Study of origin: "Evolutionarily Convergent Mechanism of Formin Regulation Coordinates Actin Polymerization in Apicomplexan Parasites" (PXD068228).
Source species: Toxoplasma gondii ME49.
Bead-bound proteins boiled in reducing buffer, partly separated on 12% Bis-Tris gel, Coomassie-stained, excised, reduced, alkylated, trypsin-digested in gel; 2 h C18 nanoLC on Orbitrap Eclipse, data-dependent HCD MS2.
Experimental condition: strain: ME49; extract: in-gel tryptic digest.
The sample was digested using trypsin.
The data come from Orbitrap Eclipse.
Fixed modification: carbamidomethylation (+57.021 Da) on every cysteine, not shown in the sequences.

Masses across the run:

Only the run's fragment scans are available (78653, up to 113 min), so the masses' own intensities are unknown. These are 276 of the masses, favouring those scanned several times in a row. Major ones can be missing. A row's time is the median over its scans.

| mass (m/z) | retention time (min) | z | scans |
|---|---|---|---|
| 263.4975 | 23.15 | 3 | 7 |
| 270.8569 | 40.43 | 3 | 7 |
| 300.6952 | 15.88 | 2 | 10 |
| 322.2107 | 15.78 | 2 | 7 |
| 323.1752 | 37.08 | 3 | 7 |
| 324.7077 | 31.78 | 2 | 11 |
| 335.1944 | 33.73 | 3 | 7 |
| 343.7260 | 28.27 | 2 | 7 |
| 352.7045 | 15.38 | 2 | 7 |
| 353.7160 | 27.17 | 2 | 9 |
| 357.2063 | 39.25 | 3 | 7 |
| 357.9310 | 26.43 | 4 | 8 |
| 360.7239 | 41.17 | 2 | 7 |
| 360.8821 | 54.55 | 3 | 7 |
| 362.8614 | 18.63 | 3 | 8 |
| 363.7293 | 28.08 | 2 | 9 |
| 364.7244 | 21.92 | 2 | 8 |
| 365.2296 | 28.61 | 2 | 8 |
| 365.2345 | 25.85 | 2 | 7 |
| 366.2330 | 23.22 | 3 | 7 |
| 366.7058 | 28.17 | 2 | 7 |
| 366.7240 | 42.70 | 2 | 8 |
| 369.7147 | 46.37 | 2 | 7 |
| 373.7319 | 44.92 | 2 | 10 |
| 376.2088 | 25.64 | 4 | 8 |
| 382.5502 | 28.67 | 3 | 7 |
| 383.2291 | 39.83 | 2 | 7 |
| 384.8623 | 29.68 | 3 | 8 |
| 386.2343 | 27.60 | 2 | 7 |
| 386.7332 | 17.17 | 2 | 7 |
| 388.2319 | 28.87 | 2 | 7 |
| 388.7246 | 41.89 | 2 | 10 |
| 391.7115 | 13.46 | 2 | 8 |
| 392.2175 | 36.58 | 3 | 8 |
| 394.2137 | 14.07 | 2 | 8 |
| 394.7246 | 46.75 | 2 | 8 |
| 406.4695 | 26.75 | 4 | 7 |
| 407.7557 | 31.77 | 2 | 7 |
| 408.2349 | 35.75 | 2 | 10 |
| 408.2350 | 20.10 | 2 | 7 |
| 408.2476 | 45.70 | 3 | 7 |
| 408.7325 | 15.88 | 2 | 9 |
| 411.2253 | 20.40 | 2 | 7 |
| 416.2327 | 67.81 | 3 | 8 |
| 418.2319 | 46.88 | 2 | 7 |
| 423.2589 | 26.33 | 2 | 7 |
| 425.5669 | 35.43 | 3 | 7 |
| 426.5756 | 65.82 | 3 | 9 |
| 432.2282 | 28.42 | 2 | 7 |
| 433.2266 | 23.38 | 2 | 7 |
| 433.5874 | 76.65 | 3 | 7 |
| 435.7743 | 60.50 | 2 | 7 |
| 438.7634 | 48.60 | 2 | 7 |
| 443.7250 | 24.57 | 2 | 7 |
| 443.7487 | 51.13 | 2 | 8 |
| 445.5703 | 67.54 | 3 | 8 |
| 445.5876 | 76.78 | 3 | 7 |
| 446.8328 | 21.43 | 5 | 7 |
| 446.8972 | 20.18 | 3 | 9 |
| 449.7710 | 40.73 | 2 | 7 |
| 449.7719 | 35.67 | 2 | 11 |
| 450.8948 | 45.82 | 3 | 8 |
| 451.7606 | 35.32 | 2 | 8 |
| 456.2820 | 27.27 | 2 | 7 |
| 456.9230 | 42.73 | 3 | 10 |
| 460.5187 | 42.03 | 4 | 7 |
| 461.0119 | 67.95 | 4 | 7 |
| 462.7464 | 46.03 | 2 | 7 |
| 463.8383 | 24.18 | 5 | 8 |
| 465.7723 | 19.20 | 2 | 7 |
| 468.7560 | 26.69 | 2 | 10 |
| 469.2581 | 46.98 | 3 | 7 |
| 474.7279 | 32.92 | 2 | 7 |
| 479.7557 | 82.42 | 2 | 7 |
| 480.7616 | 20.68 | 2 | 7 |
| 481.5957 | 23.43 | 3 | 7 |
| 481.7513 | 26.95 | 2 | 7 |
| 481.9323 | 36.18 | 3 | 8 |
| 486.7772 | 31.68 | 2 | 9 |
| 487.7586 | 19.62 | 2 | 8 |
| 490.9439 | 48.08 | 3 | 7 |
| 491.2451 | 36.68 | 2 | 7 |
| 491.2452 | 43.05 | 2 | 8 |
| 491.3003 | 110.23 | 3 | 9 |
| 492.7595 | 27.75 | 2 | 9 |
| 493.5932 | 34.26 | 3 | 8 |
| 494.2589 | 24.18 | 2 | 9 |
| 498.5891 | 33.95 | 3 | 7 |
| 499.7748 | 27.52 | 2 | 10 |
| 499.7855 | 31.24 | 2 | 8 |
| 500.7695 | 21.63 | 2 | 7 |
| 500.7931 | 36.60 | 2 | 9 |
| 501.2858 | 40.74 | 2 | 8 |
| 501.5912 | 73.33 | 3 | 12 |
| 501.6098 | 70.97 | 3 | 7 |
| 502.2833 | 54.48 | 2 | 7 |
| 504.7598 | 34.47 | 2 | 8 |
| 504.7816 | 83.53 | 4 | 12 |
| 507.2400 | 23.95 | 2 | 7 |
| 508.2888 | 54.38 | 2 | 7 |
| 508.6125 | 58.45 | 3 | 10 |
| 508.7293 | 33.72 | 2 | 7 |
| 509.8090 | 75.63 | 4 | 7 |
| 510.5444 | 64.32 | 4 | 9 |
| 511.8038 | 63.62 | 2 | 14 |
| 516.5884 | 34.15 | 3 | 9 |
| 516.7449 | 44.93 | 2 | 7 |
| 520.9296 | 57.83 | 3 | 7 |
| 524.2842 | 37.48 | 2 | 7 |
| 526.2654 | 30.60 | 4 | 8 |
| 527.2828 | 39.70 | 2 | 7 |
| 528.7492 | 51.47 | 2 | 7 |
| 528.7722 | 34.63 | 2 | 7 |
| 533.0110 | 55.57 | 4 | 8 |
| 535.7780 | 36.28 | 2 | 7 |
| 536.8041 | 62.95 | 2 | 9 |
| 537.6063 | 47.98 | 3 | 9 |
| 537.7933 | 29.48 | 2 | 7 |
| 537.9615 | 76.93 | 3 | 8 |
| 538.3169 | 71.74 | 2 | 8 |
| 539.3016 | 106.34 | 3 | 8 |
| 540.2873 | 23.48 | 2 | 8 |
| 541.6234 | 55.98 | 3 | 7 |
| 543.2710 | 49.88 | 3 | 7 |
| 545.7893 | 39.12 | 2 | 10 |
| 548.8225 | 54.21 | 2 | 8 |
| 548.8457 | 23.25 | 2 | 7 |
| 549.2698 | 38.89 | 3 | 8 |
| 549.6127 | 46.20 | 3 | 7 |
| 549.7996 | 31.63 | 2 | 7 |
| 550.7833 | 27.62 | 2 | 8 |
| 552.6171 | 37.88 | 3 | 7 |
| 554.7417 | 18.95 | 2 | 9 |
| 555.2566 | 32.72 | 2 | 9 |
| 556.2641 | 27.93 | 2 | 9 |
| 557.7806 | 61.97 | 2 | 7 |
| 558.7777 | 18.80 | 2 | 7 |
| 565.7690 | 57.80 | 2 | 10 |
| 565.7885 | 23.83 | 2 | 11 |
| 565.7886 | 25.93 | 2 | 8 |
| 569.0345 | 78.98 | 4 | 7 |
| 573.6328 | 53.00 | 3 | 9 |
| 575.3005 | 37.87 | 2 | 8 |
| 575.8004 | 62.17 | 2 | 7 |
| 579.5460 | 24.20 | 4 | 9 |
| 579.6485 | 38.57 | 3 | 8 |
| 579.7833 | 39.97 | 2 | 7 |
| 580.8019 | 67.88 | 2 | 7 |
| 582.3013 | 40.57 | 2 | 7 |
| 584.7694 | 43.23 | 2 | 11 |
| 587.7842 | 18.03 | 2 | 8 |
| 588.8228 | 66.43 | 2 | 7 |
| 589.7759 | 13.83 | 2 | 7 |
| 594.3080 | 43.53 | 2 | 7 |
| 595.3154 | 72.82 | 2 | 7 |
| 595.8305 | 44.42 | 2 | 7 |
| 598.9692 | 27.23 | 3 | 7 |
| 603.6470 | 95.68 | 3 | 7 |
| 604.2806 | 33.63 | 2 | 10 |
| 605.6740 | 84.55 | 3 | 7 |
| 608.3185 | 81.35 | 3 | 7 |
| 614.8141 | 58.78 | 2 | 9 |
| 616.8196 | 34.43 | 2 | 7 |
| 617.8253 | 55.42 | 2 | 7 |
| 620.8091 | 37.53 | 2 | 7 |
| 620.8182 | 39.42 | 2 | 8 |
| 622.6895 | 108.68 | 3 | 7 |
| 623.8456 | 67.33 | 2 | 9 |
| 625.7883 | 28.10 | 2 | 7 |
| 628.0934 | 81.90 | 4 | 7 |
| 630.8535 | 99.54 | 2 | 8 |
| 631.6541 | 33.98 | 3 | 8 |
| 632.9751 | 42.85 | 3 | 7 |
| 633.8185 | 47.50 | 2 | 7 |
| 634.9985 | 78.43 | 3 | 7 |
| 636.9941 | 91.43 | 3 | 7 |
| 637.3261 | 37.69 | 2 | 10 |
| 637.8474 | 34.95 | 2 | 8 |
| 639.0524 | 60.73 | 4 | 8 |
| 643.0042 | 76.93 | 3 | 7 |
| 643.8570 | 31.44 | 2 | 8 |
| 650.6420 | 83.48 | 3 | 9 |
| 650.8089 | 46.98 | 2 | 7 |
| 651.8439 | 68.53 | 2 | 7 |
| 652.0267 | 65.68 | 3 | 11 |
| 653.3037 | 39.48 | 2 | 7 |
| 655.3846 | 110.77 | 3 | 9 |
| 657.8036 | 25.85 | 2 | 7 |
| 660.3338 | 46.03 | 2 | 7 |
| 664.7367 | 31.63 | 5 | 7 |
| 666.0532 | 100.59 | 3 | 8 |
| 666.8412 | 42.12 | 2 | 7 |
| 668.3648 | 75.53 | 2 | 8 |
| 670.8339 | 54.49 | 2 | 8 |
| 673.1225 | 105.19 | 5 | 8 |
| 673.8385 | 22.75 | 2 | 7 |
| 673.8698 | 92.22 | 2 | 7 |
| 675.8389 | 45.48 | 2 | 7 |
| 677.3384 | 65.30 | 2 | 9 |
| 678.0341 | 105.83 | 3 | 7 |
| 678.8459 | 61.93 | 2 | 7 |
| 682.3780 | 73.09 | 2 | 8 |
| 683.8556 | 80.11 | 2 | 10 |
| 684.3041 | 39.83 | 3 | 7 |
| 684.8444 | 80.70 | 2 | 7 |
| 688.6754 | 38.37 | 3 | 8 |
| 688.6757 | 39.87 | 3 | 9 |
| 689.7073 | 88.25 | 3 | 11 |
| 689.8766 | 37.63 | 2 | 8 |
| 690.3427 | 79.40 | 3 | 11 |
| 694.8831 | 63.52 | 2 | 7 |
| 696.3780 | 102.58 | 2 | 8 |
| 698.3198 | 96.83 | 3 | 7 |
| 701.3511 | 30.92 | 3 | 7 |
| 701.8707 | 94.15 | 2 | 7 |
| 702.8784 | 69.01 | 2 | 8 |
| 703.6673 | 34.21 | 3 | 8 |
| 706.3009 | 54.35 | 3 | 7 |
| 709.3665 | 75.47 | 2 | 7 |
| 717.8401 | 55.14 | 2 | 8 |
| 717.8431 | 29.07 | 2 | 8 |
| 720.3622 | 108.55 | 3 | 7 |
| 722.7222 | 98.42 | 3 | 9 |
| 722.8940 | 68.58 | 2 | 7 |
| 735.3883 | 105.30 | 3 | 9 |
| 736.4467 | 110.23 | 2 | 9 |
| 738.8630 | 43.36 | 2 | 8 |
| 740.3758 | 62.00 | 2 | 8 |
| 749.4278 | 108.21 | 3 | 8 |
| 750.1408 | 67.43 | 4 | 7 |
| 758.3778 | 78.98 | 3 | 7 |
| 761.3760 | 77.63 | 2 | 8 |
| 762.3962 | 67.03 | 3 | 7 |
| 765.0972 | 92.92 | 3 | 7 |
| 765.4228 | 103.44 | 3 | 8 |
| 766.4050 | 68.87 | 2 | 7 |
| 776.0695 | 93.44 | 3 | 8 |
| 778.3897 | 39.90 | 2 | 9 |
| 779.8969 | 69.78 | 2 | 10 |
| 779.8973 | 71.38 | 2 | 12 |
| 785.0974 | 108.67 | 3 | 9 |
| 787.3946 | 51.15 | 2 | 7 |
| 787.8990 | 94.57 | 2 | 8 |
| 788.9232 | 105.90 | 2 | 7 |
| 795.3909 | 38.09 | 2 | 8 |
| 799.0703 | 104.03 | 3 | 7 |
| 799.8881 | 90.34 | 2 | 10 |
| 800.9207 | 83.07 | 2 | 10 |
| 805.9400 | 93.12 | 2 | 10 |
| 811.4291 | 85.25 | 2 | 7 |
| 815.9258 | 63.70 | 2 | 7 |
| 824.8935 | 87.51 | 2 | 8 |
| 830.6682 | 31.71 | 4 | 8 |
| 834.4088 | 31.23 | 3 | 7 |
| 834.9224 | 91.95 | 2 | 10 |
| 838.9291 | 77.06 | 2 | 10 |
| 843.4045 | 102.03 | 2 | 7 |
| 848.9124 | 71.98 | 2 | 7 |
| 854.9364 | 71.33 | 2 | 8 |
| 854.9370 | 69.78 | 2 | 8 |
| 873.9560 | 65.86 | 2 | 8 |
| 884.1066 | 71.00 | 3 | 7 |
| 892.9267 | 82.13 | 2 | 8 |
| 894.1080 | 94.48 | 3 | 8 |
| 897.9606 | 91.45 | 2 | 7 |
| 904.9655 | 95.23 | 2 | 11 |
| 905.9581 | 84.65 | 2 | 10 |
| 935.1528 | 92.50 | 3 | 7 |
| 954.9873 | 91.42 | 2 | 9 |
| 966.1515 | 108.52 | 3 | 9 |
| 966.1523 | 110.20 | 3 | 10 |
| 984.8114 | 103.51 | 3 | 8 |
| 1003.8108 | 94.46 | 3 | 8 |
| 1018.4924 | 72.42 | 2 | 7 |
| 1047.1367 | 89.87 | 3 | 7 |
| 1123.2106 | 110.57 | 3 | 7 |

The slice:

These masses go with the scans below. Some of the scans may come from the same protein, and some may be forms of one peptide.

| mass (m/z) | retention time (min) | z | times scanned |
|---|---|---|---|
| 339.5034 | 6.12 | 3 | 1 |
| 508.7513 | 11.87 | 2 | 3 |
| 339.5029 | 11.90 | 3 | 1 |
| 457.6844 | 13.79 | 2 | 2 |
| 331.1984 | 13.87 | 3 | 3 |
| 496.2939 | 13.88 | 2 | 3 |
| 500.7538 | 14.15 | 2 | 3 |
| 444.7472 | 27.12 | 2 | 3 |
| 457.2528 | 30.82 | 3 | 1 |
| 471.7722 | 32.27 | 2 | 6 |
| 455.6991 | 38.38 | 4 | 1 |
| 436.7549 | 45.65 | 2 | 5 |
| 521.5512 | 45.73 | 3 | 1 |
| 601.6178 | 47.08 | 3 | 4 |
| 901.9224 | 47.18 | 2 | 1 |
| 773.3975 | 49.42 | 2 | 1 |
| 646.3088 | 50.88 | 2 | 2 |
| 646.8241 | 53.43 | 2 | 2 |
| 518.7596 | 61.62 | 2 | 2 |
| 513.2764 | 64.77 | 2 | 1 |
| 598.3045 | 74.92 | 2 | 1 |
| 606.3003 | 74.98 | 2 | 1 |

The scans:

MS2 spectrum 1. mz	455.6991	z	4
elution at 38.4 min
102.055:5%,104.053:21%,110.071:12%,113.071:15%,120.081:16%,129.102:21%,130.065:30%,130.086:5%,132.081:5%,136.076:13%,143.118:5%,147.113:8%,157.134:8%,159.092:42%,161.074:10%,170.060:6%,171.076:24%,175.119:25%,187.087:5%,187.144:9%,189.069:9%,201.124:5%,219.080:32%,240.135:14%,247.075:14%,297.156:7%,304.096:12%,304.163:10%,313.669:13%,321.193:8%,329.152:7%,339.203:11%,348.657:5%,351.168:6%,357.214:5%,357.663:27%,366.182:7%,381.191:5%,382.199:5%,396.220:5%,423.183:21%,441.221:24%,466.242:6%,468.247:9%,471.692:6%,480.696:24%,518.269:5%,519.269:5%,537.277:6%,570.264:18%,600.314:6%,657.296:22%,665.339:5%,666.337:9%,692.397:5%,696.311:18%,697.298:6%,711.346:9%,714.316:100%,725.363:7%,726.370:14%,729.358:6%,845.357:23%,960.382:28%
Peaks accounted for:
- y1 +R, 175.119
- y2 +E, 304.163
- y3 +H, 441.221
- y4 +E, 570.264
- y5 +S, 657.296
- y5(2+), 329.152
- y6 +G, 714.316
- y6(2+), 357.663
- y7 +M, 845.357
- y7(2+), 423.183
- y8 +D, 960.382
- y8(2+), 480.696
- b3 +EKV, 357.214
- b6 +EWG, 729.358
- y6-18, 696.311
- y6-18(2+), 348.657
- y8-18(2+), 471.692
- b2-18, 240.135
- b3-18, 339.203
- b4-18, 468.247
- b6-18, 711.346
- a1, 102.055
- int GM-28, 161.074
- int GM, 189.069
- int MD-28, 219.080
- int MD, 247.075
- int GMD, 304.096
- immonium M, 104.053
- immonium H, 110.071
- immonium W, 159.092
Putative peptide: EKVEWGMDMGSEHER, probability 99%
Source protein: asparagine--tRNA ligase (TGME49_270510, S8EYC0)

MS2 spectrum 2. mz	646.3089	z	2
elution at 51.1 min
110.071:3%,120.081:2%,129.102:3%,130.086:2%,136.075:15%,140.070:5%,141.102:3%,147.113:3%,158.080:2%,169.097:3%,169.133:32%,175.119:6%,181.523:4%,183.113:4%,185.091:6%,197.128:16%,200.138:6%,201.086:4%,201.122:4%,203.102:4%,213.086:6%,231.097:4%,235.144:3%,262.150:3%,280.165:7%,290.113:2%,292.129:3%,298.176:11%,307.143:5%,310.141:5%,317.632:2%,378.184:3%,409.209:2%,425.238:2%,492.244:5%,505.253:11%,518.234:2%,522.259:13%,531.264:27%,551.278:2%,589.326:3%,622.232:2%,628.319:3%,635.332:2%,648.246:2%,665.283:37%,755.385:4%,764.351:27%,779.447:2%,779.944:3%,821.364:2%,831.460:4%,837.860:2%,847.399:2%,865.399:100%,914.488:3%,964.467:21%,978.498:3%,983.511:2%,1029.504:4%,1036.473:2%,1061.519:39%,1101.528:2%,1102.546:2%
Peaks accounted for:
- y1 +R, 175.119
- y2 +S, 262.150
- y4 +GW, 505.253
- y5 +C, 665.283
- y6 +V, 764.351
- y7 +T, 865.399
- y8 +V, 964.467
- y9 +P, 1061.519
- y9(2+), 531.264
- b2 +ET, 231.097
- y9-18(2+), 522.259
- b2-18, 213.086
- b3-18, 310.141
- b4-18, 409.209
- a2, 203.102
- int PV-28, 169.133
- int VT-18, 183.113
- int PV, 197.128
- int VT, 201.122
- int TPV-18, 280.165
- int TPV, 298.176
Putative peptide: ETPVTVCGWSR, probability 99%
Source protein: asparagine--tRNA ligase (TGME49_270510, S8EYC0)

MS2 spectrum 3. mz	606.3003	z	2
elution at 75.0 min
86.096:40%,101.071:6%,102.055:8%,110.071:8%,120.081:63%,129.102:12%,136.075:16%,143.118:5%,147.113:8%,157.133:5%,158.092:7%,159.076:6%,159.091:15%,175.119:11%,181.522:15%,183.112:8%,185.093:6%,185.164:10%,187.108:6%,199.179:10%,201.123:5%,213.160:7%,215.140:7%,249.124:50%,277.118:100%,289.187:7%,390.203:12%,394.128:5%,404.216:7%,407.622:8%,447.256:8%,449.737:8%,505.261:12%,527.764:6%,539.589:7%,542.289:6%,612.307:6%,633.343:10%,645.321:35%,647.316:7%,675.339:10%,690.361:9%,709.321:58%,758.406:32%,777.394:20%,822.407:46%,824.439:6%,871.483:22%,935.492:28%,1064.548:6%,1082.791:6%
Peaks accounted for:
- y1 +K, 147.113
- y3 +AA, 289.187
- y4 +D, 404.216
- y5 +T, 505.261
- y7 +GM[+15.9949], 709.321
- y8 +L, 822.407
- y9 +I, 935.492
- y10 +E, 1064.548
- b2 +FE, 277.118
- b3 +I, 390.203
- y1-18, 129.102
- y2-17, 201.123
- y7-64, 645.321
- y8-64, 758.406
- a2, 249.124
- immonium L/I, 86.096
- immonium E, 102.055
- immonium F, 120.081
Putative peptide: FEILGM[+15.9949]TDAAK, probability 99%
Source protein: asparagine--tRNA ligase (TGME49_270510, S8EYC0)

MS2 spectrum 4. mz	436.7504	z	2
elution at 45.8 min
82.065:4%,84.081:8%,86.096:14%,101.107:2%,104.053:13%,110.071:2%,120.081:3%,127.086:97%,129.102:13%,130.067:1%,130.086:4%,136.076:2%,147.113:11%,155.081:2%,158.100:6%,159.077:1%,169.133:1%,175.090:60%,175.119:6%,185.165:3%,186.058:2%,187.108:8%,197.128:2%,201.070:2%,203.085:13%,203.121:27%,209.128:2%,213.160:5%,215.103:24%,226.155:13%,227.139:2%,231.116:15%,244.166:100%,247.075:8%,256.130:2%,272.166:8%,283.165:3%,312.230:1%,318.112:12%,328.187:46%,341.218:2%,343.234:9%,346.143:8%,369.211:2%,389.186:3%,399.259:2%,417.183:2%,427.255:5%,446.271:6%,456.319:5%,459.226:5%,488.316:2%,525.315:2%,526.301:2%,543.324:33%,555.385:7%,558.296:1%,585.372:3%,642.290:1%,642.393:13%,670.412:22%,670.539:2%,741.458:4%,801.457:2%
Peaks accounted for:
- y1 +K, 147.113
- y2 +P, 244.166
- y3 +V, 343.234
- y4 +L, 456.319
- y5 +V, 555.385
- y6 +D, 670.412
- y7 +M, 801.457
- b2 +AM, 203.085
- b3 +D, 318.112
- b4 +V, 417.183
- y1-18, 129.102
- y1-17, 130.086
- y2-18, 226.155
- y2-17, 227.139
- a2, 175.090
- a4, 389.186
- int VLV, 312.230
- int DVL, 328.187
- int MDV, 346.143
- int DVLV, 427.255
- int MDVL, 459.226
- immonium K-17, 84.081
- immonium L/I, 86.096
- immonium K, 101.107
- immonium M, 104.053
Putative peptide: AMDVLVPK, probability 99%
Source protein: asparagine--tRNA ligase (TGME49_270510, S8EYC0)
Apparently also in the isolation window: MVVPSALR, 2+, precursor 436.75. Ions: y1 175.119, b2 231.116, y4 446.271, y5 543.324, y6 642.393, y7 741.458

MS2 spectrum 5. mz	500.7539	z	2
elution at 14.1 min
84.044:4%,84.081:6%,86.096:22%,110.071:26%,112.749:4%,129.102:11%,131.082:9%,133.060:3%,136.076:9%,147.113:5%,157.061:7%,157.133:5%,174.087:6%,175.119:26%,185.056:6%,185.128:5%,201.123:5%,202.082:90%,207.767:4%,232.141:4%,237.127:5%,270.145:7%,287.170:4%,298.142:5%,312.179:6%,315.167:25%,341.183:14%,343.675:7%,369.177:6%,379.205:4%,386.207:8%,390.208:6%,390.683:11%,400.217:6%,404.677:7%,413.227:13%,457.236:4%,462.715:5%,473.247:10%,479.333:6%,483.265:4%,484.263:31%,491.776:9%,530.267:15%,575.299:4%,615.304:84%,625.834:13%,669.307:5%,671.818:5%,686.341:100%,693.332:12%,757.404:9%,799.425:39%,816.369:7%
Peaks accounted for:
- y1 +R, 175.119
- y2 +H, 312.179
- y3 +T, 413.227
- y4 +A, 484.263
- y5 +M, 615.304
- y6 +A, 686.341
- y6(2+), 343.675
- y7 +L, 799.425
- y7(2+), 400.217
- y8(2+) +N, 457.236
- b2 +SN, 202.082
- b3 +L, 315.167
- b4 +A, 386.207
- y6-17, 669.307
- b2-17, 185.056
- b3-17, 298.142
- b4-17, 369.177
- a2, 174.087
- a3, 287.170
- int LA-28, 157.133
- int LA, 185.128
- immonium L/I, 86.096
- immonium H, 110.071
Putative peptide: SNLAMATHR, probability 99%
Source protein: asparagine--tRNA ligase (TGME49_270510, S8EYC0)

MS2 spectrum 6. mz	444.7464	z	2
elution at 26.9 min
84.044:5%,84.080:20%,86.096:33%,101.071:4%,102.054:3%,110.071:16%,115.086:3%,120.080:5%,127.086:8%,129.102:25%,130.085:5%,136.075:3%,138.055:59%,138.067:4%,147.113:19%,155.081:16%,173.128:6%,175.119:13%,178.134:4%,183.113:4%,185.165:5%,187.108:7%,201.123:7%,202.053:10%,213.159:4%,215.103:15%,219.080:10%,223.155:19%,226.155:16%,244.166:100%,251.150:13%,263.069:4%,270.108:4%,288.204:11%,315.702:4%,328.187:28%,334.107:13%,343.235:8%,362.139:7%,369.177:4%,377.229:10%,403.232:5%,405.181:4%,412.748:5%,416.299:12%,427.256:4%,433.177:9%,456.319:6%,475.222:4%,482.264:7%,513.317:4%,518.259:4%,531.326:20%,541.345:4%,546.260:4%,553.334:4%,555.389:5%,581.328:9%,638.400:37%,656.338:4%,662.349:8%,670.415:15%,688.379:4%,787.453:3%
Against scan 4, this peptide measures about 15.99 Da heavier. Recurring here: that scan's y1, y2, y3, y4, y5 and y6. Moved by the same mass: scan 4's b2 to 219.080, b3 to 334.107, b4 to 433.177.
Peaks accounted for:
- y1 +K, 147.113
- y2 +P, 244.166
- y3 +V, 343.235
- y4 +L, 456.319
- y5 +V, 555.389
- y6 +D, 670.415
- b2 +AM[+15.9949], 219.080
- b3 +D, 334.107
- b4 +V, 433.177
- b5 +L, 546.260
- y1-18, 129.102
- y1-17, 130.085
- y2-18, 226.155
- b2-64, 155.081
- b3-64, 270.108
- b4-64, 369.177
- b5-64, 482.264
- b6-64, 581.328
- a4, 405.181
- p-64(2+), 412.748
- int DVL, 328.187
- int M[+15.9949]DV, 362.139
- int DVLV, 427.256
- int M[+15.9949]DVL, 475.222
- immonium K-17, 84.080
- immonium L/I, 86.096
Putative peptide: AM[+15.9949]DVLVPK, probability 99%
Source protein: asparagine--tRNA ligase (TGME49_270510, S8EYC0)

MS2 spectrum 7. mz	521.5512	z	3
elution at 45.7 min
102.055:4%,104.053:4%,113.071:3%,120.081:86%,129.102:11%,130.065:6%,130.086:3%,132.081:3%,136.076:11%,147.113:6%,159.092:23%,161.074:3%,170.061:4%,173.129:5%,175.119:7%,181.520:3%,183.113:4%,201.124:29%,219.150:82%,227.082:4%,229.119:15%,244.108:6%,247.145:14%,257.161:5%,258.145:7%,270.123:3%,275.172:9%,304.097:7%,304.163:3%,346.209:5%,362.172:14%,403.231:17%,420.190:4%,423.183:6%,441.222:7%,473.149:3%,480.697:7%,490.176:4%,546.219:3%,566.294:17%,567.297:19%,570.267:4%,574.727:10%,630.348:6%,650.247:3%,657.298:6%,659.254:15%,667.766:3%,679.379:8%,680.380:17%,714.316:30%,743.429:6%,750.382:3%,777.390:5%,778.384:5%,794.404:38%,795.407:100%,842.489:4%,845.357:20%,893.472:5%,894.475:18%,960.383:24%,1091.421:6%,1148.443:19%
Compared with scan 1, the neutral mass is about 257.14 Da lighter. Recurring here: that scan's y3, y4, y5, y6, y7, y7(2+), y8 and y8(2+).
Peaks accounted for:
- y1 +R, 175.119
- y2 +E, 304.163
- y3 +H, 441.222
- y4 +E, 570.267
- y5 +S, 657.298
- y6 +G, 714.316
- y7 +M, 845.357
- y7(2+), 423.183
- y8 +D, 960.383
- y8(2+), 480.697
- y9 +M, 1091.421
- y9(2+), 546.219
- y10 +G, 1148.443
- y10(2+), 574.727
- y11(2+) +W, 667.766
- b2 +VE, 229.119
- y11-17(2+), 659.254
- a2, 201.124
- int GMD, 304.097
- int WGMD, 490.176
- immonium E, 102.055
- immonium M, 104.053
- immonium W, 159.092
Putative peptide: VEWGMDMGSEHER, probability 99%
Source protein: asparagine--tRNA ligase (TGME49_270510, S8EYC0)

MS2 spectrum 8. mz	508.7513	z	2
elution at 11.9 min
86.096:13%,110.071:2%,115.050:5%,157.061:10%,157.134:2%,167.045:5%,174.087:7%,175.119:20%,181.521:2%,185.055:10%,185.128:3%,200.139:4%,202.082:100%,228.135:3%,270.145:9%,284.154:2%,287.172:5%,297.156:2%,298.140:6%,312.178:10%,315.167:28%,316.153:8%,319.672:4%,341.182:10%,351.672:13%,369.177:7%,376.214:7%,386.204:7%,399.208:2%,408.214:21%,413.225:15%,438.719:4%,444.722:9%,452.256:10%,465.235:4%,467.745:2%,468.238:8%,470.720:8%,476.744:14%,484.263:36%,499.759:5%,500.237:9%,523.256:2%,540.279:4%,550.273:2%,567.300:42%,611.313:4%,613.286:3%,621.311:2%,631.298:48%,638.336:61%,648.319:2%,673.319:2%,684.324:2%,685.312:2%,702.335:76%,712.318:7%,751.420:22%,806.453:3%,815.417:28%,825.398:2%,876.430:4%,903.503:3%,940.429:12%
Compared with scan 5, this peptide measures about 15.99 Da heavier. Shared peaks include that scan's b2, b3, b4, y1, y2, y3 and y4. Shifted by that mass, divided by the ion's charge: scan 5's y5 to 631.298, y6 to 702.335, y6(2+) to 351.672, y7 to 815.417, y7(2+) to 408.214.
Peaks accounted for:
- y1 +R, 175.119
- y2 +H, 312.178
- y3 +T, 413.225
- y4 +A, 484.263
- y5 +M[+15.9949], 631.298
- y5(2+), 316.153
- y6 +A, 702.335
- y6(2+), 351.672
- y7 +L, 815.417
- y7(2+), 408.214
- y8(2+) +N, 465.235
- b2 +SN, 202.082
- b3 +L, 315.167
- b4 +A, 386.204
- y5-64, 567.300
- y5-18, 613.286
- y5-64(2+), 284.154
- y6-64, 638.336
- y6-18, 684.324
- y6-17, 685.312
- y6-64(2+), 319.672
- y7-64, 751.420
- y7-64(2+), 376.214
- y7-18(2+), 399.208
- b2-17, 185.055
- b3-18, 297.156
- b3-17, 298.140
- b4-17, 369.177
- b6-64, 540.279
- a2, 174.087
- a3, 287.172
- p-17(2+), 500.237
- int LA-28, 157.134
- int LA, 185.128
- int NL-28, 200.139
- int NL, 228.135
- immonium L/I, 86.096
- immonium H, 110.071
Putative peptide: SNLAM[+15.9949]ATHR, probability 99%
Source protein: asparagine--tRNA ligase (TGME49_270510, S8EYC0)

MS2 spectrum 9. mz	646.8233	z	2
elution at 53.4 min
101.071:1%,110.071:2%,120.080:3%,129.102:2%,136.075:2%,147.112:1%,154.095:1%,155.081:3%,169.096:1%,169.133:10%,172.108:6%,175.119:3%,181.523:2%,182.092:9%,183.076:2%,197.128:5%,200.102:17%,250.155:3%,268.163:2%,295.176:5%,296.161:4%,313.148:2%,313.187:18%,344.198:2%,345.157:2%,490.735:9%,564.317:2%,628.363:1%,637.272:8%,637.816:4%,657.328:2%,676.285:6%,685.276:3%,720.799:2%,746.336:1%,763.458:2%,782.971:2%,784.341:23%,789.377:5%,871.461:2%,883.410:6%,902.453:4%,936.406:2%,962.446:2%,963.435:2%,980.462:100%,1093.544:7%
Peaks accounted for:
- y1 +R, 175.119
- y6, 637.272
- y7 +F, 784.341
- y8 +V, 883.410
- y9 +P, 980.462
- y9(2+), 490.735
- y10 +I, 1093.544
- b2 +QA, 200.102
- b3 +I, 313.187
- y9-18, 962.446
- y9-17, 963.435
- b2-18, 182.092
- b2-17, 183.076
- b3-18, 295.176
- b3-17, 296.161
- a1, 101.071
- a2, 172.108
- p-18(2+), 637.816
- int PV-28, 169.133
- int PV, 197.128
- int PVF, 344.198
- immonium F, 120.080
Putative peptide: QAIPVFGCGSTR, probability 99%
Source protein: asparagine--tRNA ligase (TGME49_270510, S8EYC0)

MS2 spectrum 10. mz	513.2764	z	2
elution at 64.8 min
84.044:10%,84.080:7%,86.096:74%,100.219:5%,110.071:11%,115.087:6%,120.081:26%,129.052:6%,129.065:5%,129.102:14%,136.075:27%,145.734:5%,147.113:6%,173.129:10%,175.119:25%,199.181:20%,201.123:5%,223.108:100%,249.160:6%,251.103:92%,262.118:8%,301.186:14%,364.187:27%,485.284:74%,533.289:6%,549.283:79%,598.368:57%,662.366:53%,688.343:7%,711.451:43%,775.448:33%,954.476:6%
Peaks accounted for:
- y1 +R, 175.119
- y5, 549.283
- y6 +I, 662.366
- y7 +L, 775.448
- b2 +SY, 251.103
- b3 +L, 364.187
- y5-64, 485.284
- y6-64, 598.368
- y7-64, 711.451
- a2, 223.108
- int GA, 129.065
- immonium L/I, 86.096
- immonium Y, 136.075
Putative peptide: SYLIGAVM[+15.9949]R, probability 99%
Source protein: asparagine--tRNA ligase (TGME49_270510, S8EYC0)

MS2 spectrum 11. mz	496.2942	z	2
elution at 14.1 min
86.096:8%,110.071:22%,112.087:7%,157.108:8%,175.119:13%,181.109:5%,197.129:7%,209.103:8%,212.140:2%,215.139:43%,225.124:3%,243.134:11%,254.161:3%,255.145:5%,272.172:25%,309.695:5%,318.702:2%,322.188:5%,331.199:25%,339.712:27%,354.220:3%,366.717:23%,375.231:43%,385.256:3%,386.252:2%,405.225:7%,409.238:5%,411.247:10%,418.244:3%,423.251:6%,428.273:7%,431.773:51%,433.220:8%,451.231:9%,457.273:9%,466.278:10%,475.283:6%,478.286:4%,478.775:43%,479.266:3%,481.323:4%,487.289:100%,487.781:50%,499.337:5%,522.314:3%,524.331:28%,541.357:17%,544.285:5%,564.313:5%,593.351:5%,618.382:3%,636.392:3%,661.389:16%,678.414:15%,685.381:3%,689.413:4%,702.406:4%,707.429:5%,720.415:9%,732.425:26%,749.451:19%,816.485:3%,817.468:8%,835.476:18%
Peaks accounted for:
- y1 +R, 175.119
- y2 +P, 272.172
- y3 +R, 428.273
- y4 +L, 541.357
- y5 +H, 678.414
- y5(2+), 339.712
- y6 +A, 749.451
- y6(2+), 375.231
- y7(2+) +I, 431.773
- b2 +EI, 243.134
- b4 +AH, 451.231
- b5 +L, 564.313
- b6 +R, 720.415
- b7 +P, 817.468
- b7(2+), 409.238
- y1-18, 157.108
- y2-18, 254.161
- y2-17, 255.145
- y3-17, 411.247
- y4-17, 524.331
- y5-17, 661.389
- y5-17(2+), 331.199
- y6-17, 732.425
- y6-17(2+), 366.717
- b2-18, 225.124
- b4-18, 433.220
- b6-18, 702.406
- a2, 215.139
- p-18(2+), 487.289
- p-17(2+), 487.781
- int AH-28, 181.109
- int AH, 209.103
- int IAH, 322.188
- int AHLR, 478.286
- immonium L/I, 86.096
- immonium H, 110.071
- immonium R-17, 112.087
Putative peptide: EIAHLRPR, probability 99%
Source protein: asparagine--tRNA ligase (TGME49_270510, S8EYC0)

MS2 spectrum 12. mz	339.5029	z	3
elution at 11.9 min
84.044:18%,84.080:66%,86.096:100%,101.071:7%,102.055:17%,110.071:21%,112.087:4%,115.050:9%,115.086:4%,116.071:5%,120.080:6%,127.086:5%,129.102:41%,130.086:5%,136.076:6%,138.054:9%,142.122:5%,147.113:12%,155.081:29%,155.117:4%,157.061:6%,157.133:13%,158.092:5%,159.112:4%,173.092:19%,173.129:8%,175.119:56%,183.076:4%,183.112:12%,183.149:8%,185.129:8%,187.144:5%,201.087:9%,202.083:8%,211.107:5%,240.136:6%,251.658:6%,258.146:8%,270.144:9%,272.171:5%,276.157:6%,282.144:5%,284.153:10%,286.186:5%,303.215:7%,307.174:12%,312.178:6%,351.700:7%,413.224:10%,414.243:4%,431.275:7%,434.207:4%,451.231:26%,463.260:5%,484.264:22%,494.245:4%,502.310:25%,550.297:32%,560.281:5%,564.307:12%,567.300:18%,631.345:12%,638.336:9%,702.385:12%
The same neutral mass as scan 8, in a different charge state and at about the same time. Recurring here: scan 8's b2, y1, y2, y3 and y4.
Peaks accounted for:
- y1 +R, 175.119
- y2 +H, 312.178
- y3 +T, 413.224
- y4 +A, 484.264
- b2 +SN, 202.083
- y1-17, 158.092
- y5-64, 567.300
- y6-64, 638.336
- immonium L/I, 86.096
- immonium H, 110.071
- immonium R-17, 112.087
Putative peptide: SNLAM[+15.9949]ATHR, probability 95%
Source protein: asparagine--tRNA ligase (TGME49_270510, S8EYC0)

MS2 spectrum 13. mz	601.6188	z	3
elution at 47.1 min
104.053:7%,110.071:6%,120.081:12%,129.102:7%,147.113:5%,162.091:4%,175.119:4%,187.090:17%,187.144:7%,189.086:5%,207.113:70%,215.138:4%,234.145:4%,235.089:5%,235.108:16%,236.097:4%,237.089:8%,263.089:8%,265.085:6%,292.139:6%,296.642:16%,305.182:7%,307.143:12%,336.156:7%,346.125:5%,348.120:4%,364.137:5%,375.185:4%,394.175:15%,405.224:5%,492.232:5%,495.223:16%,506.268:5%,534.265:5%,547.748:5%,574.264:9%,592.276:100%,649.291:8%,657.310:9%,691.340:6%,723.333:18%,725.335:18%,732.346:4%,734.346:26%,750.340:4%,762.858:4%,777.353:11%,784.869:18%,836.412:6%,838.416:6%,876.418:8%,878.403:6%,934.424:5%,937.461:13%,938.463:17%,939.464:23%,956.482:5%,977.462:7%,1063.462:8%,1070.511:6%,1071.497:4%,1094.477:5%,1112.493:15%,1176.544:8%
Peaks accounted for:
- y1 +K, 147.113
- y2 +C, 307.143
- y3 +S, 394.175
- y4 +T, 495.223
- y5 +P, 592.276
- y5(2+), 296.642
- y6 +V, 691.340
- y8 +DQ, 934.424
- y9 +E, 1063.462
- y10 +L, 1176.544
- y11(2+) +H, 657.310
- y13(2+) +PG, 734.346
- y14(2+) +T, 784.869
- b2 +SF, 235.108
- b3 +T, 336.156
- b10, 1112.493
- y1-18, 129.102
- y5-18, 574.264
- y13-18(2+), 725.335
- b10-18, 1094.477
- b10-18(2+), 547.748
- a2, 207.113
- int TS, 189.086
- int PGH, 292.139
- int PGHL, 405.224
- int PGHLE, 534.265
- int PGHLED, 649.291
- immonium H, 110.071
- immonium F, 120.081
Putative peptide: SFTPGHLEDQVPTSCK, probability 99%
Source protein: asparagine--tRNA ligase (TGME49_270510, S8EYC0)
Apparently also in the isolation window: MMTIMSAEASK, 2+, precursor 600.28. Ions: y2 234.145, b2 263.089, y3 305.182, b3 364.137, y7 723.333, y8 836.412, y9 937.461

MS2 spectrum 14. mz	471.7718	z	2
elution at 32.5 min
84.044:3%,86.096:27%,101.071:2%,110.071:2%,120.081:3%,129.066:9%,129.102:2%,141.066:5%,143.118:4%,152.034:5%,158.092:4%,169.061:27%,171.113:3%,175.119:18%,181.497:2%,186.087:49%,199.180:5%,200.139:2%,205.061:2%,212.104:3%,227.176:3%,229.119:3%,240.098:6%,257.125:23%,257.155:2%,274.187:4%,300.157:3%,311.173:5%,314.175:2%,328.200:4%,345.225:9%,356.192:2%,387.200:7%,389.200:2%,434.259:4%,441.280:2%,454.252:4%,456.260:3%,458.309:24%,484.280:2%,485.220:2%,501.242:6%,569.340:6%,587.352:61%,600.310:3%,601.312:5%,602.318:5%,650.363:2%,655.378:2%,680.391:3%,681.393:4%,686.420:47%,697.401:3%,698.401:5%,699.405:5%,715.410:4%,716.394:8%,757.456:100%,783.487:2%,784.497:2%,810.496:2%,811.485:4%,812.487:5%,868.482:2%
Peaks accounted for:
- y1 +R, 175.119
- y2 +V, 274.187
- y3 +A, 345.225
- y4 +L, 458.309
- y5 +E, 587.352
- y6 +V, 686.420
- y7 +A, 757.456
- b2 +GQ, 186.087
- b3 +A, 257.125
- b4 +V, 356.192
- y3-17, 328.200
- y4-17, 441.280
- y5-18, 569.340
- y8-17, 868.482
- y8-18(2+), 434.259
- b2-17, 169.061
- b3-17, 240.098
- a2, 158.092
- int VE, 229.119
- int AVE, 300.157
- immonium E-18, 84.044
- immonium L/I, 86.096
- immonium Q, 101.071
Putative peptide: GQAVELAVR, probability 99%
Source protein: asparagine--tRNA ligase (TGME49_270510, S8EYC0)
Apparently also in the isolation window: LGRPATTLVNPDR, 3+, precursor 470.60. Ions: b2 171.113, y3 387.200, y4 501.242, y5 600.310, b7 697.401

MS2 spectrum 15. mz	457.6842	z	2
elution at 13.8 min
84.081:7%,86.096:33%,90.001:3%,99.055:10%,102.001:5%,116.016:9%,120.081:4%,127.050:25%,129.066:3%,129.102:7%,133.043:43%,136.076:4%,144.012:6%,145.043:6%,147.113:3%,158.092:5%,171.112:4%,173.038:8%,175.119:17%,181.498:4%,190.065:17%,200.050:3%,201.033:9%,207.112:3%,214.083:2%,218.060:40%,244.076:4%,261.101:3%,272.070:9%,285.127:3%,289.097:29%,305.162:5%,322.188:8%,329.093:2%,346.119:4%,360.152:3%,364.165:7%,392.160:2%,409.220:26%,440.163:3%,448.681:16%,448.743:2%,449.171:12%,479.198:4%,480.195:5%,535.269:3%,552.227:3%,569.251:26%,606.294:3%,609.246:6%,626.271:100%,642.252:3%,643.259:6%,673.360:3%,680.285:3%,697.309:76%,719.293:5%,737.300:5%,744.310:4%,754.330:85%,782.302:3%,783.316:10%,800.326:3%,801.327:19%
Peaks accounted for:
- y1 +R, 175.119
- y2 +F, 322.188
- y3 +S, 409.220
- y4 +C, 569.251
- y4(2+), 285.127
- y5 +G, 626.271
- y6 +A, 697.309
- y7 +G, 754.330
- b2 +CG, 218.060
- b3 +A, 289.097
- b4 +G, 346.119
- y1-17, 158.092
- y2-17, 305.162
- y4-17, 552.227
- y5-17, 609.246
- y6-17, 680.285
- y7-17, 737.300
- b2-18, 200.050
- a1, 133.043
- a2, 190.065
- a3, 261.101
- p-18(2+), 448.681
- p-17(2+), 449.171
- int GA, 129.066
- immonium F, 120.081
Putative peptide: CGAGCSFR, probability 99%
Source protein: asparagine--tRNA ligase (TGME49_270510, S8EYC0)

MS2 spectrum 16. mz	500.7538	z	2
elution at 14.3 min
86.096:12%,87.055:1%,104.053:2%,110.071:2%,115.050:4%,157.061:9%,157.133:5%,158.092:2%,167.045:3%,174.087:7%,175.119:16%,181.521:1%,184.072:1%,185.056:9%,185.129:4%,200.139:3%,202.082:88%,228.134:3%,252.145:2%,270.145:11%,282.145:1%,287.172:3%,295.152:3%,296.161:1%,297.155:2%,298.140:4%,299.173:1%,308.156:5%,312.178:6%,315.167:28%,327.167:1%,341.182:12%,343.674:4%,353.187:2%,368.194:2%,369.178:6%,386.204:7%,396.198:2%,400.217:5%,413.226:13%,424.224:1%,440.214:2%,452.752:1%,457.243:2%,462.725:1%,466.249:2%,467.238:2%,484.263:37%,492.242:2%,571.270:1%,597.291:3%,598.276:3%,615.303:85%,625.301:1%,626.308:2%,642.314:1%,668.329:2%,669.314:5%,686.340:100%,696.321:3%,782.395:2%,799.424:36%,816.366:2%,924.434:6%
Same precursor as scan 5 and at about the same time. The peaks in common include scan 5's y2, y3, y4, y5, y6, y6(2+), y7 and y7(2+).
Peaks accounted for:
- y1 +R, 175.119
- y2 +H, 312.178
- y3 +T, 413.226
- y4 +A, 484.263
- y5 +M, 615.303
- y5(2+), 308.156
- y6 +A, 686.340
- y6(2+), 343.674
- y7 +L, 799.424
- y7(2+), 400.217
- b2 +SN, 202.082
- b3 +L, 315.167
- b4 +A, 386.204
- y1-17, 158.092
- y2-17, 295.152
- y3-17, 396.198
- y4-18, 466.249
- y4-17, 467.238
- y5-18, 597.291
- y5-17, 598.276
- y6-18, 668.329
- y6-17, 669.314
- y7-17, 782.395
- b2-18, 184.072
- b2-17, 185.056
- b3-18, 297.155
- b3-17, 298.140
- b4-18, 368.194
- b4-17, 369.178
- a2, 174.087
- a3, 287.172
- p-17(2+), 492.242
- int LA-28, 157.133
- int LA, 185.129
- int NL-28, 200.139
- int NL, 228.134
- int NLA, 299.173
- immonium L/I, 86.096
- immonium N, 87.055
- immonium M, 104.053
- immonium H, 110.071
Putative peptide: SNLAMATHR, probability 99%
Source protein: asparagine--tRNA ligase (TGME49_270510, S8EYC0)

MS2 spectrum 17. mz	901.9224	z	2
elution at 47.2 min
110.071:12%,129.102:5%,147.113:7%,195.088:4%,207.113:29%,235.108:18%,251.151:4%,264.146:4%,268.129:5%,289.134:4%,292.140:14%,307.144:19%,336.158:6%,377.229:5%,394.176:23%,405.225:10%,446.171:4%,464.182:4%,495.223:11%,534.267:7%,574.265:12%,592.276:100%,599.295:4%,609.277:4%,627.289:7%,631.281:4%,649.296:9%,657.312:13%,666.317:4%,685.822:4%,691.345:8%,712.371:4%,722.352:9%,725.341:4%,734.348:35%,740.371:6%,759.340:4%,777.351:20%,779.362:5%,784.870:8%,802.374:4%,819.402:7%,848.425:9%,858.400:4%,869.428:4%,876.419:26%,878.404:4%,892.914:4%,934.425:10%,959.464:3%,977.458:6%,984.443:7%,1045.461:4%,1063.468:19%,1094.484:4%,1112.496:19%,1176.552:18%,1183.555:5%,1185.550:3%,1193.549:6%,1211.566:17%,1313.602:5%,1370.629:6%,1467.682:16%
The same neutral mass as scan 13, at another charge and at about the same time. Shared peaks include scan 13's y5, y6, y8, y9, y10, y11(2+), y13(2+) and y14(2+).
Peaks accounted for:
- y1 +K, 147.113
- y2 +C, 307.144
- y3 +S, 394.176
- y4 +T, 495.223
- y5 +P, 592.276
- y6 +V, 691.345
- y7 +Q, 819.402
- y8 +D, 934.425
- y9 +E, 1063.468
- y10 +L, 1176.552
- y11 +H, 1313.602
- y11(2+), 657.312
- y12 +G, 1370.629
- y12(2+), 685.822
- y13 +P, 1467.682
- y13(2+), 734.348
- y14(2+) +T, 784.870
- y15(2+) +F, 858.400
- b2 +SF, 235.108
- b3 +T, 336.158
- b6 +PGH, 627.289
- b7 +L, 740.371
- b9 +ED, 984.443
- b10 +Q, 1112.496
- b11 +V, 1211.566
- y1-18, 129.102
- y2-18, 289.134
- y5-18, 574.265
- y7-17, 802.374
- y9-18, 1045.461
- y13-18(2+), 725.341
- b6-18, 609.277
- b7-18, 722.352
- b10-18, 1094.484
- b11-18, 1193.549
- a2, 207.113
- a6, 599.295
- p-18(2+), 892.914
- int GH, 195.088
- int HL, 251.151
- int PGH, 292.140
- int PGHL, 405.225
- int PTSC, 446.171
- int PGHLE, 534.267
- int PGHLED, 649.296
- immonium H, 110.071
Putative peptide: SFTPGHLEDQVPTSCK, probability 99%
Source protein: asparagine--tRNA ligase (TGME49_270510, S8EYC0)

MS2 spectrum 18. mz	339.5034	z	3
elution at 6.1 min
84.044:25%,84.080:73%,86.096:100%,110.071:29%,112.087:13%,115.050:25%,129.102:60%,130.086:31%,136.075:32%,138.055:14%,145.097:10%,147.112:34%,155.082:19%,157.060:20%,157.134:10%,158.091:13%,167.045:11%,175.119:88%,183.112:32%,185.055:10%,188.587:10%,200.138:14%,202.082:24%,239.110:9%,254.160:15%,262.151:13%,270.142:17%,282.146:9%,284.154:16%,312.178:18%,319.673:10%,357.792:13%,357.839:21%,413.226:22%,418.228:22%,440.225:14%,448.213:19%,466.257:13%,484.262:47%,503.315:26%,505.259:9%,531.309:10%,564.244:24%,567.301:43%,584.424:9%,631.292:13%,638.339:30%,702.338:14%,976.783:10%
Same neutral mass as scan 8, at another charge, but 6 min earlier. The peaks in common include that scan's b2, y1, y2, y3, y4, y5 and y6.
Peaks accounted for:
- y1 +R, 175.119
- y2 +H, 312.178
- y3 +T, 413.226
- y4 +A, 484.262
- y5 +M[+15.9949], 631.292
- y6 +A, 702.338
- b2 +SN, 202.082
- y1-17, 158.091
- y4-18, 466.257
- y5-64, 567.301
- y6-64, 638.339
- b2-17, 185.055
- immonium L/I, 86.096
- immonium H, 110.071
- immonium R-17, 112.087
Putative peptide: SNLAM[+15.9949]ATHR, probability 99%
Source protein: asparagine--tRNA ligase (TGME49_270510, S8EYC0)

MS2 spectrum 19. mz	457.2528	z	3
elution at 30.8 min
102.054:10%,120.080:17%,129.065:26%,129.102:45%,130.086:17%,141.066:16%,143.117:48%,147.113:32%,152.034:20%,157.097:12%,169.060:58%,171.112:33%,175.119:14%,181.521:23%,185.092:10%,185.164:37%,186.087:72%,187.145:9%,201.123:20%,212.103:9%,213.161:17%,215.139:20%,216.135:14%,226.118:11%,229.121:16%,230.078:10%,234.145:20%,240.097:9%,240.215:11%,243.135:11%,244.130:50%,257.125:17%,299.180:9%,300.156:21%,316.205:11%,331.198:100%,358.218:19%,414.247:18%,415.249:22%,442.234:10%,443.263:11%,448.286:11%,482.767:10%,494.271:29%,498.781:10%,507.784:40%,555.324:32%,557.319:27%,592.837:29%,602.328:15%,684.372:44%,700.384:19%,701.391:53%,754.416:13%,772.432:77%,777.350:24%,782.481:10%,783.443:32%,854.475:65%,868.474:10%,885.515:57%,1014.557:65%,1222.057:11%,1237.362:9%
Compared with scan 14, this peptide measures about 427.21 Da heavier. The peaks in common include scan 14's b2 and b3. Moved by the same mass: scan 14's y1 to 602.328 (y5 here), y2 to 701.391 (y6 here), y3 to 772.432 (y7 here), y4 to 885.515 (y8 here), y5 to 1014.557 (y9 here).
Peaks accounted for:
- y1 +K, 147.113
- y2 +S, 234.145
- y3 +P, 331.198
- y5 +RD, 602.328
- y6 +V, 701.391
- y7 +A, 772.432
- y8 +L, 885.515
- y8(2+), 443.263
- y9 +E, 1014.557
- y9(2+), 507.784
- y10(2+) +V, 557.319
- y11(2+) +A, 592.837
- b2 +GQ, 186.087
- b3 +A, 257.125
- y1-18, 129.102
- y1-17, 130.086
- y2-18, 216.135
- y3-18(2+), 157.097
- y6-17, 684.372
- y7-18, 754.416
- y9-18(2+), 498.781
- b2-17, 169.060
- b3-17, 240.097
- int AV-28, 143.117
- int AV, 171.112
- int PS, 185.092
- int VE-28, 201.123
- int EL-28, 215.139
- int VE, 229.121
- int EL, 243.135
- int AVE, 300.156
- immonium E, 102.054
Putative peptide: GQAVELAVRDPSK, probability 99%
Source protein: asparagine--tRNA ligase (TGME49_270510, S8EYC0)

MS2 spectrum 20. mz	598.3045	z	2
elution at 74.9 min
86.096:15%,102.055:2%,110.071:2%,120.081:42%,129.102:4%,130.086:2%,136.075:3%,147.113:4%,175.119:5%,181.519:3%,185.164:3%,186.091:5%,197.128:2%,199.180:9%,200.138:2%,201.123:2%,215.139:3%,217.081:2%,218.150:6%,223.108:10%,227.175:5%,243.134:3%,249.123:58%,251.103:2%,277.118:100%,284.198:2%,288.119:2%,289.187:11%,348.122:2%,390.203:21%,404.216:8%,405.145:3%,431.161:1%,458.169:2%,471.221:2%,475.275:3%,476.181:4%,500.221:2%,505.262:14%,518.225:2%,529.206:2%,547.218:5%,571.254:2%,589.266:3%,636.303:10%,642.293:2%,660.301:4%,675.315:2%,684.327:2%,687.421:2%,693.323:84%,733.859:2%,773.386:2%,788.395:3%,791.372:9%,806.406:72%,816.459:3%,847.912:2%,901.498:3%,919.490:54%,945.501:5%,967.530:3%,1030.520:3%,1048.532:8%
Relative to scan 3, this peptide measures about 15.99 Da lighter. Shared peaks include that scan's b2, b3, y1, y3, y4 and y5. Moved by the same mass: that scan's y7 to 693.323, y8 to 806.406, y9 to 919.490.
Peaks accounted for:
- y1 +K, 147.113
- y2 +A, 218.150
- y3 +A, 289.187
- y4 +D, 404.216
- y5 +T, 505.262
- y6 +M, 636.303
- y7 +G, 693.323
- y8 +L, 806.406
- y9 +I, 919.490
- y10 +E, 1048.532
- b2 +FE, 277.118
- b3 +I, 390.203
- y1-18, 129.102
- y1-17, 130.086
- y2-18, 200.138
- y2-17, 201.123
- y7-18, 675.315
- y8-18, 788.395
- y10-18, 1030.520
- a2, 249.123
- int IL-28, 199.180
- int EI-28, 215.139
- int TD, 217.081
- int IL, 227.175
- int EI, 243.134
- int ILG, 284.198
- int TDA, 288.119
- int MTD, 348.122
- int GMTD, 405.145
- immonium L/I, 86.096
- immonium E, 102.055
- immonium F, 120.081
Putative peptide: FEILGMTDAAK, probability 99%
Source protein: asparagine--tRNA ligase (TGME49_270510, S8EYC0)

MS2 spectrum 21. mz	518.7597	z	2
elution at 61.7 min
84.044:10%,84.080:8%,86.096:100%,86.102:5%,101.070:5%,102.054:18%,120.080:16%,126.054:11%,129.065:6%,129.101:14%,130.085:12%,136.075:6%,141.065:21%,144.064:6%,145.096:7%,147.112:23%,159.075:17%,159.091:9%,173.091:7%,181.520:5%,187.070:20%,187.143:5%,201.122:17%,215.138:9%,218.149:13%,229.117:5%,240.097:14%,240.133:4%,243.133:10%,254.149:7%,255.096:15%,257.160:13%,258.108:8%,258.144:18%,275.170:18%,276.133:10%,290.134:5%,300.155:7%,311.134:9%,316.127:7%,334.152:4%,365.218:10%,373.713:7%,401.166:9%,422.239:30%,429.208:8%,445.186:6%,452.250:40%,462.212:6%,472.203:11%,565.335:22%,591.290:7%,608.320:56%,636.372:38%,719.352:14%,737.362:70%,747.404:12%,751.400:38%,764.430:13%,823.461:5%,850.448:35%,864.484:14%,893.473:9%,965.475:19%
Peaks accounted for:
- y1 +K, 147.112
- y2 +Q, 275.170
- y3 +F, 422.239
- y4 +W, 608.320
- y5 +E, 737.362
- y6 +I, 850.448
- y7 +D, 965.475
- b2 +AD, 187.070
- b3 +I, 300.155
- y1-18, 129.101
- y1-17, 130.085
- y2-18, 257.160
- y2-17, 258.144
- y4-17, 591.290
- y5-18, 719.352
- a2, 159.075
- int IE-28, 215.138
- int IE, 243.133
- int FQ, 276.133
- int EW, 316.127
- int WFQ, 462.212
- immonium E-18, 84.044
- immonium K-17, 84.080
- immonium L/I, 86.096
- immonium Q, 101.070
- immonium E, 102.054
- immonium F, 120.080
- immonium W, 159.091
Putative peptide: ADIEWFQK, probability 99%
Source protein: asparagine--tRNA ligase (TGME49_270510, S8EYC0)
Apparently also in the isolation window: VEGDALFSAK, 2+, precursor 518.77. Ions: y2 218.149, b2 229.117, b4 401.166, y4 452.250, b5 472.203, y5 565.335, y6 636.372, y7 751.400

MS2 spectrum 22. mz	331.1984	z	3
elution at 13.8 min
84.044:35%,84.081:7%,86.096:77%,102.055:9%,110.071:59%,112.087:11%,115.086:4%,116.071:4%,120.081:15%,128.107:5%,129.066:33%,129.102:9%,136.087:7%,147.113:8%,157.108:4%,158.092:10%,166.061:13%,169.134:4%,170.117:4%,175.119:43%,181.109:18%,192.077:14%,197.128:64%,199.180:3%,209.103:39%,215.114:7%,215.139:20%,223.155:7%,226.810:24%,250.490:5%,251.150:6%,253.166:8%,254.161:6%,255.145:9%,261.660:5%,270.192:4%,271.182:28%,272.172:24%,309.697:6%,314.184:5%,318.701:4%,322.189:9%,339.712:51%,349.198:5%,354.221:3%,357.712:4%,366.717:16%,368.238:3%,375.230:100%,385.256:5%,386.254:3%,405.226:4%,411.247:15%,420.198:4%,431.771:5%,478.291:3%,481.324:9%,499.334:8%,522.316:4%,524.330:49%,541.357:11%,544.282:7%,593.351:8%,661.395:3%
Same neutral mass as scan 11, in a different charge state and at about the same time. The peaks in common include scan 11's y1, y2, y4, y5(2+), y6(2+) and y7(2+).
Peaks accounted for:
- y1 +R, 175.119
- y2 +P, 272.172
- y4 +LR, 541.357
- y4(2+), 271.182
- y5(2+) +H, 339.712
- y5(3+), 226.810
- y6(2+) +A, 375.230
- y6(3+), 250.490
- y7(2+) +I, 431.771
- y1-18, 157.108
- y1-17, 158.092
- y2-18, 254.161
- y2-17, 255.145
- y3-17, 411.247
- y4-17, 524.330
- y5-17, 661.395
- y6-17(2+), 366.717
- a1, 102.055
- a2, 215.139
- int AH-28, 181.109
- int AH, 209.103
- int HL-28, 223.155
- int HL, 251.150
- int LR, 270.192
- int IAH, 322.189
- int AHLR, 478.291
- immonium E-18, 84.044
- immonium L/I, 86.096
- immonium H, 110.071
- immonium R-17, 112.087
Putative peptide: EIAHLRPR, probability 99%
Source protein: asparagine--tRNA ligase (TGME49_270510, S8EYC0)

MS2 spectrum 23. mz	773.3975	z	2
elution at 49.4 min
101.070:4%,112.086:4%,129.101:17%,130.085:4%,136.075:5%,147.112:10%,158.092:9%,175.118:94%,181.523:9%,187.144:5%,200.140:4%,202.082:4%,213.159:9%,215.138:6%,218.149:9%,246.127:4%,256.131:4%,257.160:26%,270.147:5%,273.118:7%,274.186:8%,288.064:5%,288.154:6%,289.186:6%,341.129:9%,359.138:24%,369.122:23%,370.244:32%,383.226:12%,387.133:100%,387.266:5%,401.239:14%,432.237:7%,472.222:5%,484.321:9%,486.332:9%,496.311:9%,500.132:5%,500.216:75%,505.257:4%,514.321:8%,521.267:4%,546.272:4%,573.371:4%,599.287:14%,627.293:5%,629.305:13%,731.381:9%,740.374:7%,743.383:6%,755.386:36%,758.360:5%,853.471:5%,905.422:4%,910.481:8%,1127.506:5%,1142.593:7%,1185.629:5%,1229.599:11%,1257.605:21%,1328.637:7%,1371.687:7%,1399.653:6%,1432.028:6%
Relative to scan 20, the neutral mass is about 350.19 Da heavier. The peaks in common include scan 20's y1, y2, y3 and y5. Moved by the same mass: that scan's b2 to 627.293 (b5 here), b3 to 740.374 (b6 here).
Peaks accounted for:
- y1 +K, 147.112
- y2 +A, 218.149
- y3 +A, 289.186
- y5 +TD, 505.257
- b5, 627.293
- b6 +I, 740.374
- b7 +L, 853.471
- b8 +G, 910.481
- b9(2+) +M, 521.267
- b10 +T, 1142.593
- b11 +D, 1257.605
- b11(2+), 629.305
- b12 +A, 1328.637
- b13 +A, 1399.653
- y1-18, 129.101
- y1-17, 130.085
- y2-18, 200.140
- a11, 1229.599
- a13, 1371.687
- immonium R-17, 112.086
Putative peptide: GHRFEILGMTDAAK, probability 90%
Source protein: asparagine--tRNA ligase (TGME49_270510, S8EYC0)

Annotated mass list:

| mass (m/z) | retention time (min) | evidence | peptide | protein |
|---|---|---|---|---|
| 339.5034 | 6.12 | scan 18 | SNLAM[+15.9949]ATHR | asparagine--tRNA ligase (S8EYC0) |
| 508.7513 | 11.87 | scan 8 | SNLAM[+15.9949]ATHR | asparagine--tRNA ligase (S8EYC0) |
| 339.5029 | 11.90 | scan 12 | SNLAM[+15.9949]ATHR | asparagine--tRNA ligase (S8EYC0) |
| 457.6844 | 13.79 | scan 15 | CGAGCSFR | asparagine--tRNA ligase (S8EYC0) |
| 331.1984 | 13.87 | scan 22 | EIAHLRPR | asparagine--tRNA ligase (S8EYC0) |
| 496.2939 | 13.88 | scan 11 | EIAHLRPR | asparagine--tRNA ligase (S8EYC0) |
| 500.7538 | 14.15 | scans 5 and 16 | SNLAMATHR | asparagine--tRNA ligase (S8EYC0) |
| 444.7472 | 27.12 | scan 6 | AM[+15.9949]DVLVPK | asparagine--tRNA ligase (S8EYC0) |
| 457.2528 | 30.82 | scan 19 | GQAVELAVRDPSK | asparagine--tRNA ligase (S8EYC0) |
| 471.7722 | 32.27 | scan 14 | GQAVELAVR | asparagine--tRNA ligase (S8EYC0) |
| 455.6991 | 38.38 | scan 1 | EKVEWGMDMGSEHER | asparagine--tRNA ligase (S8EYC0) |
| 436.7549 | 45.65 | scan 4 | AMDVLVPK | asparagine--tRNA ligase (S8EYC0) |
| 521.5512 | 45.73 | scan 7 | VEWGMDMGSEHER | asparagine--tRNA ligase (S8EYC0) |
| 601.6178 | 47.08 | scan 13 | SFTPGHLEDQVPTSCK | asparagine--tRNA ligase (S8EYC0) |
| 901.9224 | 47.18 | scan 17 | SFTPGHLEDQVPTSCK | asparagine--tRNA ligase (S8EYC0) |
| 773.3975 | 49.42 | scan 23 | GHRFEILGMTDAAK | asparagine--tRNA ligase (S8EYC0) |
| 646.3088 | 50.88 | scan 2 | ETPVTVCGWSR | asparagine--tRNA ligase (S8EYC0) |
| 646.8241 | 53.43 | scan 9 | QAIPVFGCGSTR | asparagine--tRNA ligase (S8EYC0) |
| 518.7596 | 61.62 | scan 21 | ADIEWFQK | asparagine--tRNA ligase (S8EYC0) |
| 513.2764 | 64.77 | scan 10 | SYLIGAVM[+15.9949]R | asparagine--tRNA ligase (S8EYC0) |
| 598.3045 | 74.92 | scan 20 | FEILGMTDAAK | asparagine--tRNA ligase (S8EYC0) |
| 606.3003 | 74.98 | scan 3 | FEILGM[+15.9949]TDAAK | asparagine--tRNA ligase (S8EYC0) |

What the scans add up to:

- Scans 1, 2, 3, 4, 5, 6, 7, 8, 9, 10, 11, 12, 13, 14, 15, 16, 17, 18, 19, 20, 21, 22 and 23: 15 peptides of asparagine--tRNA ligase (TGME49_270510, S8EYC0). These scans cover residues 143-170, 191-201, 243-250, 262-288, 303-319, 322-330, 491-498, 539-553 and 589-596 of its 676 residues.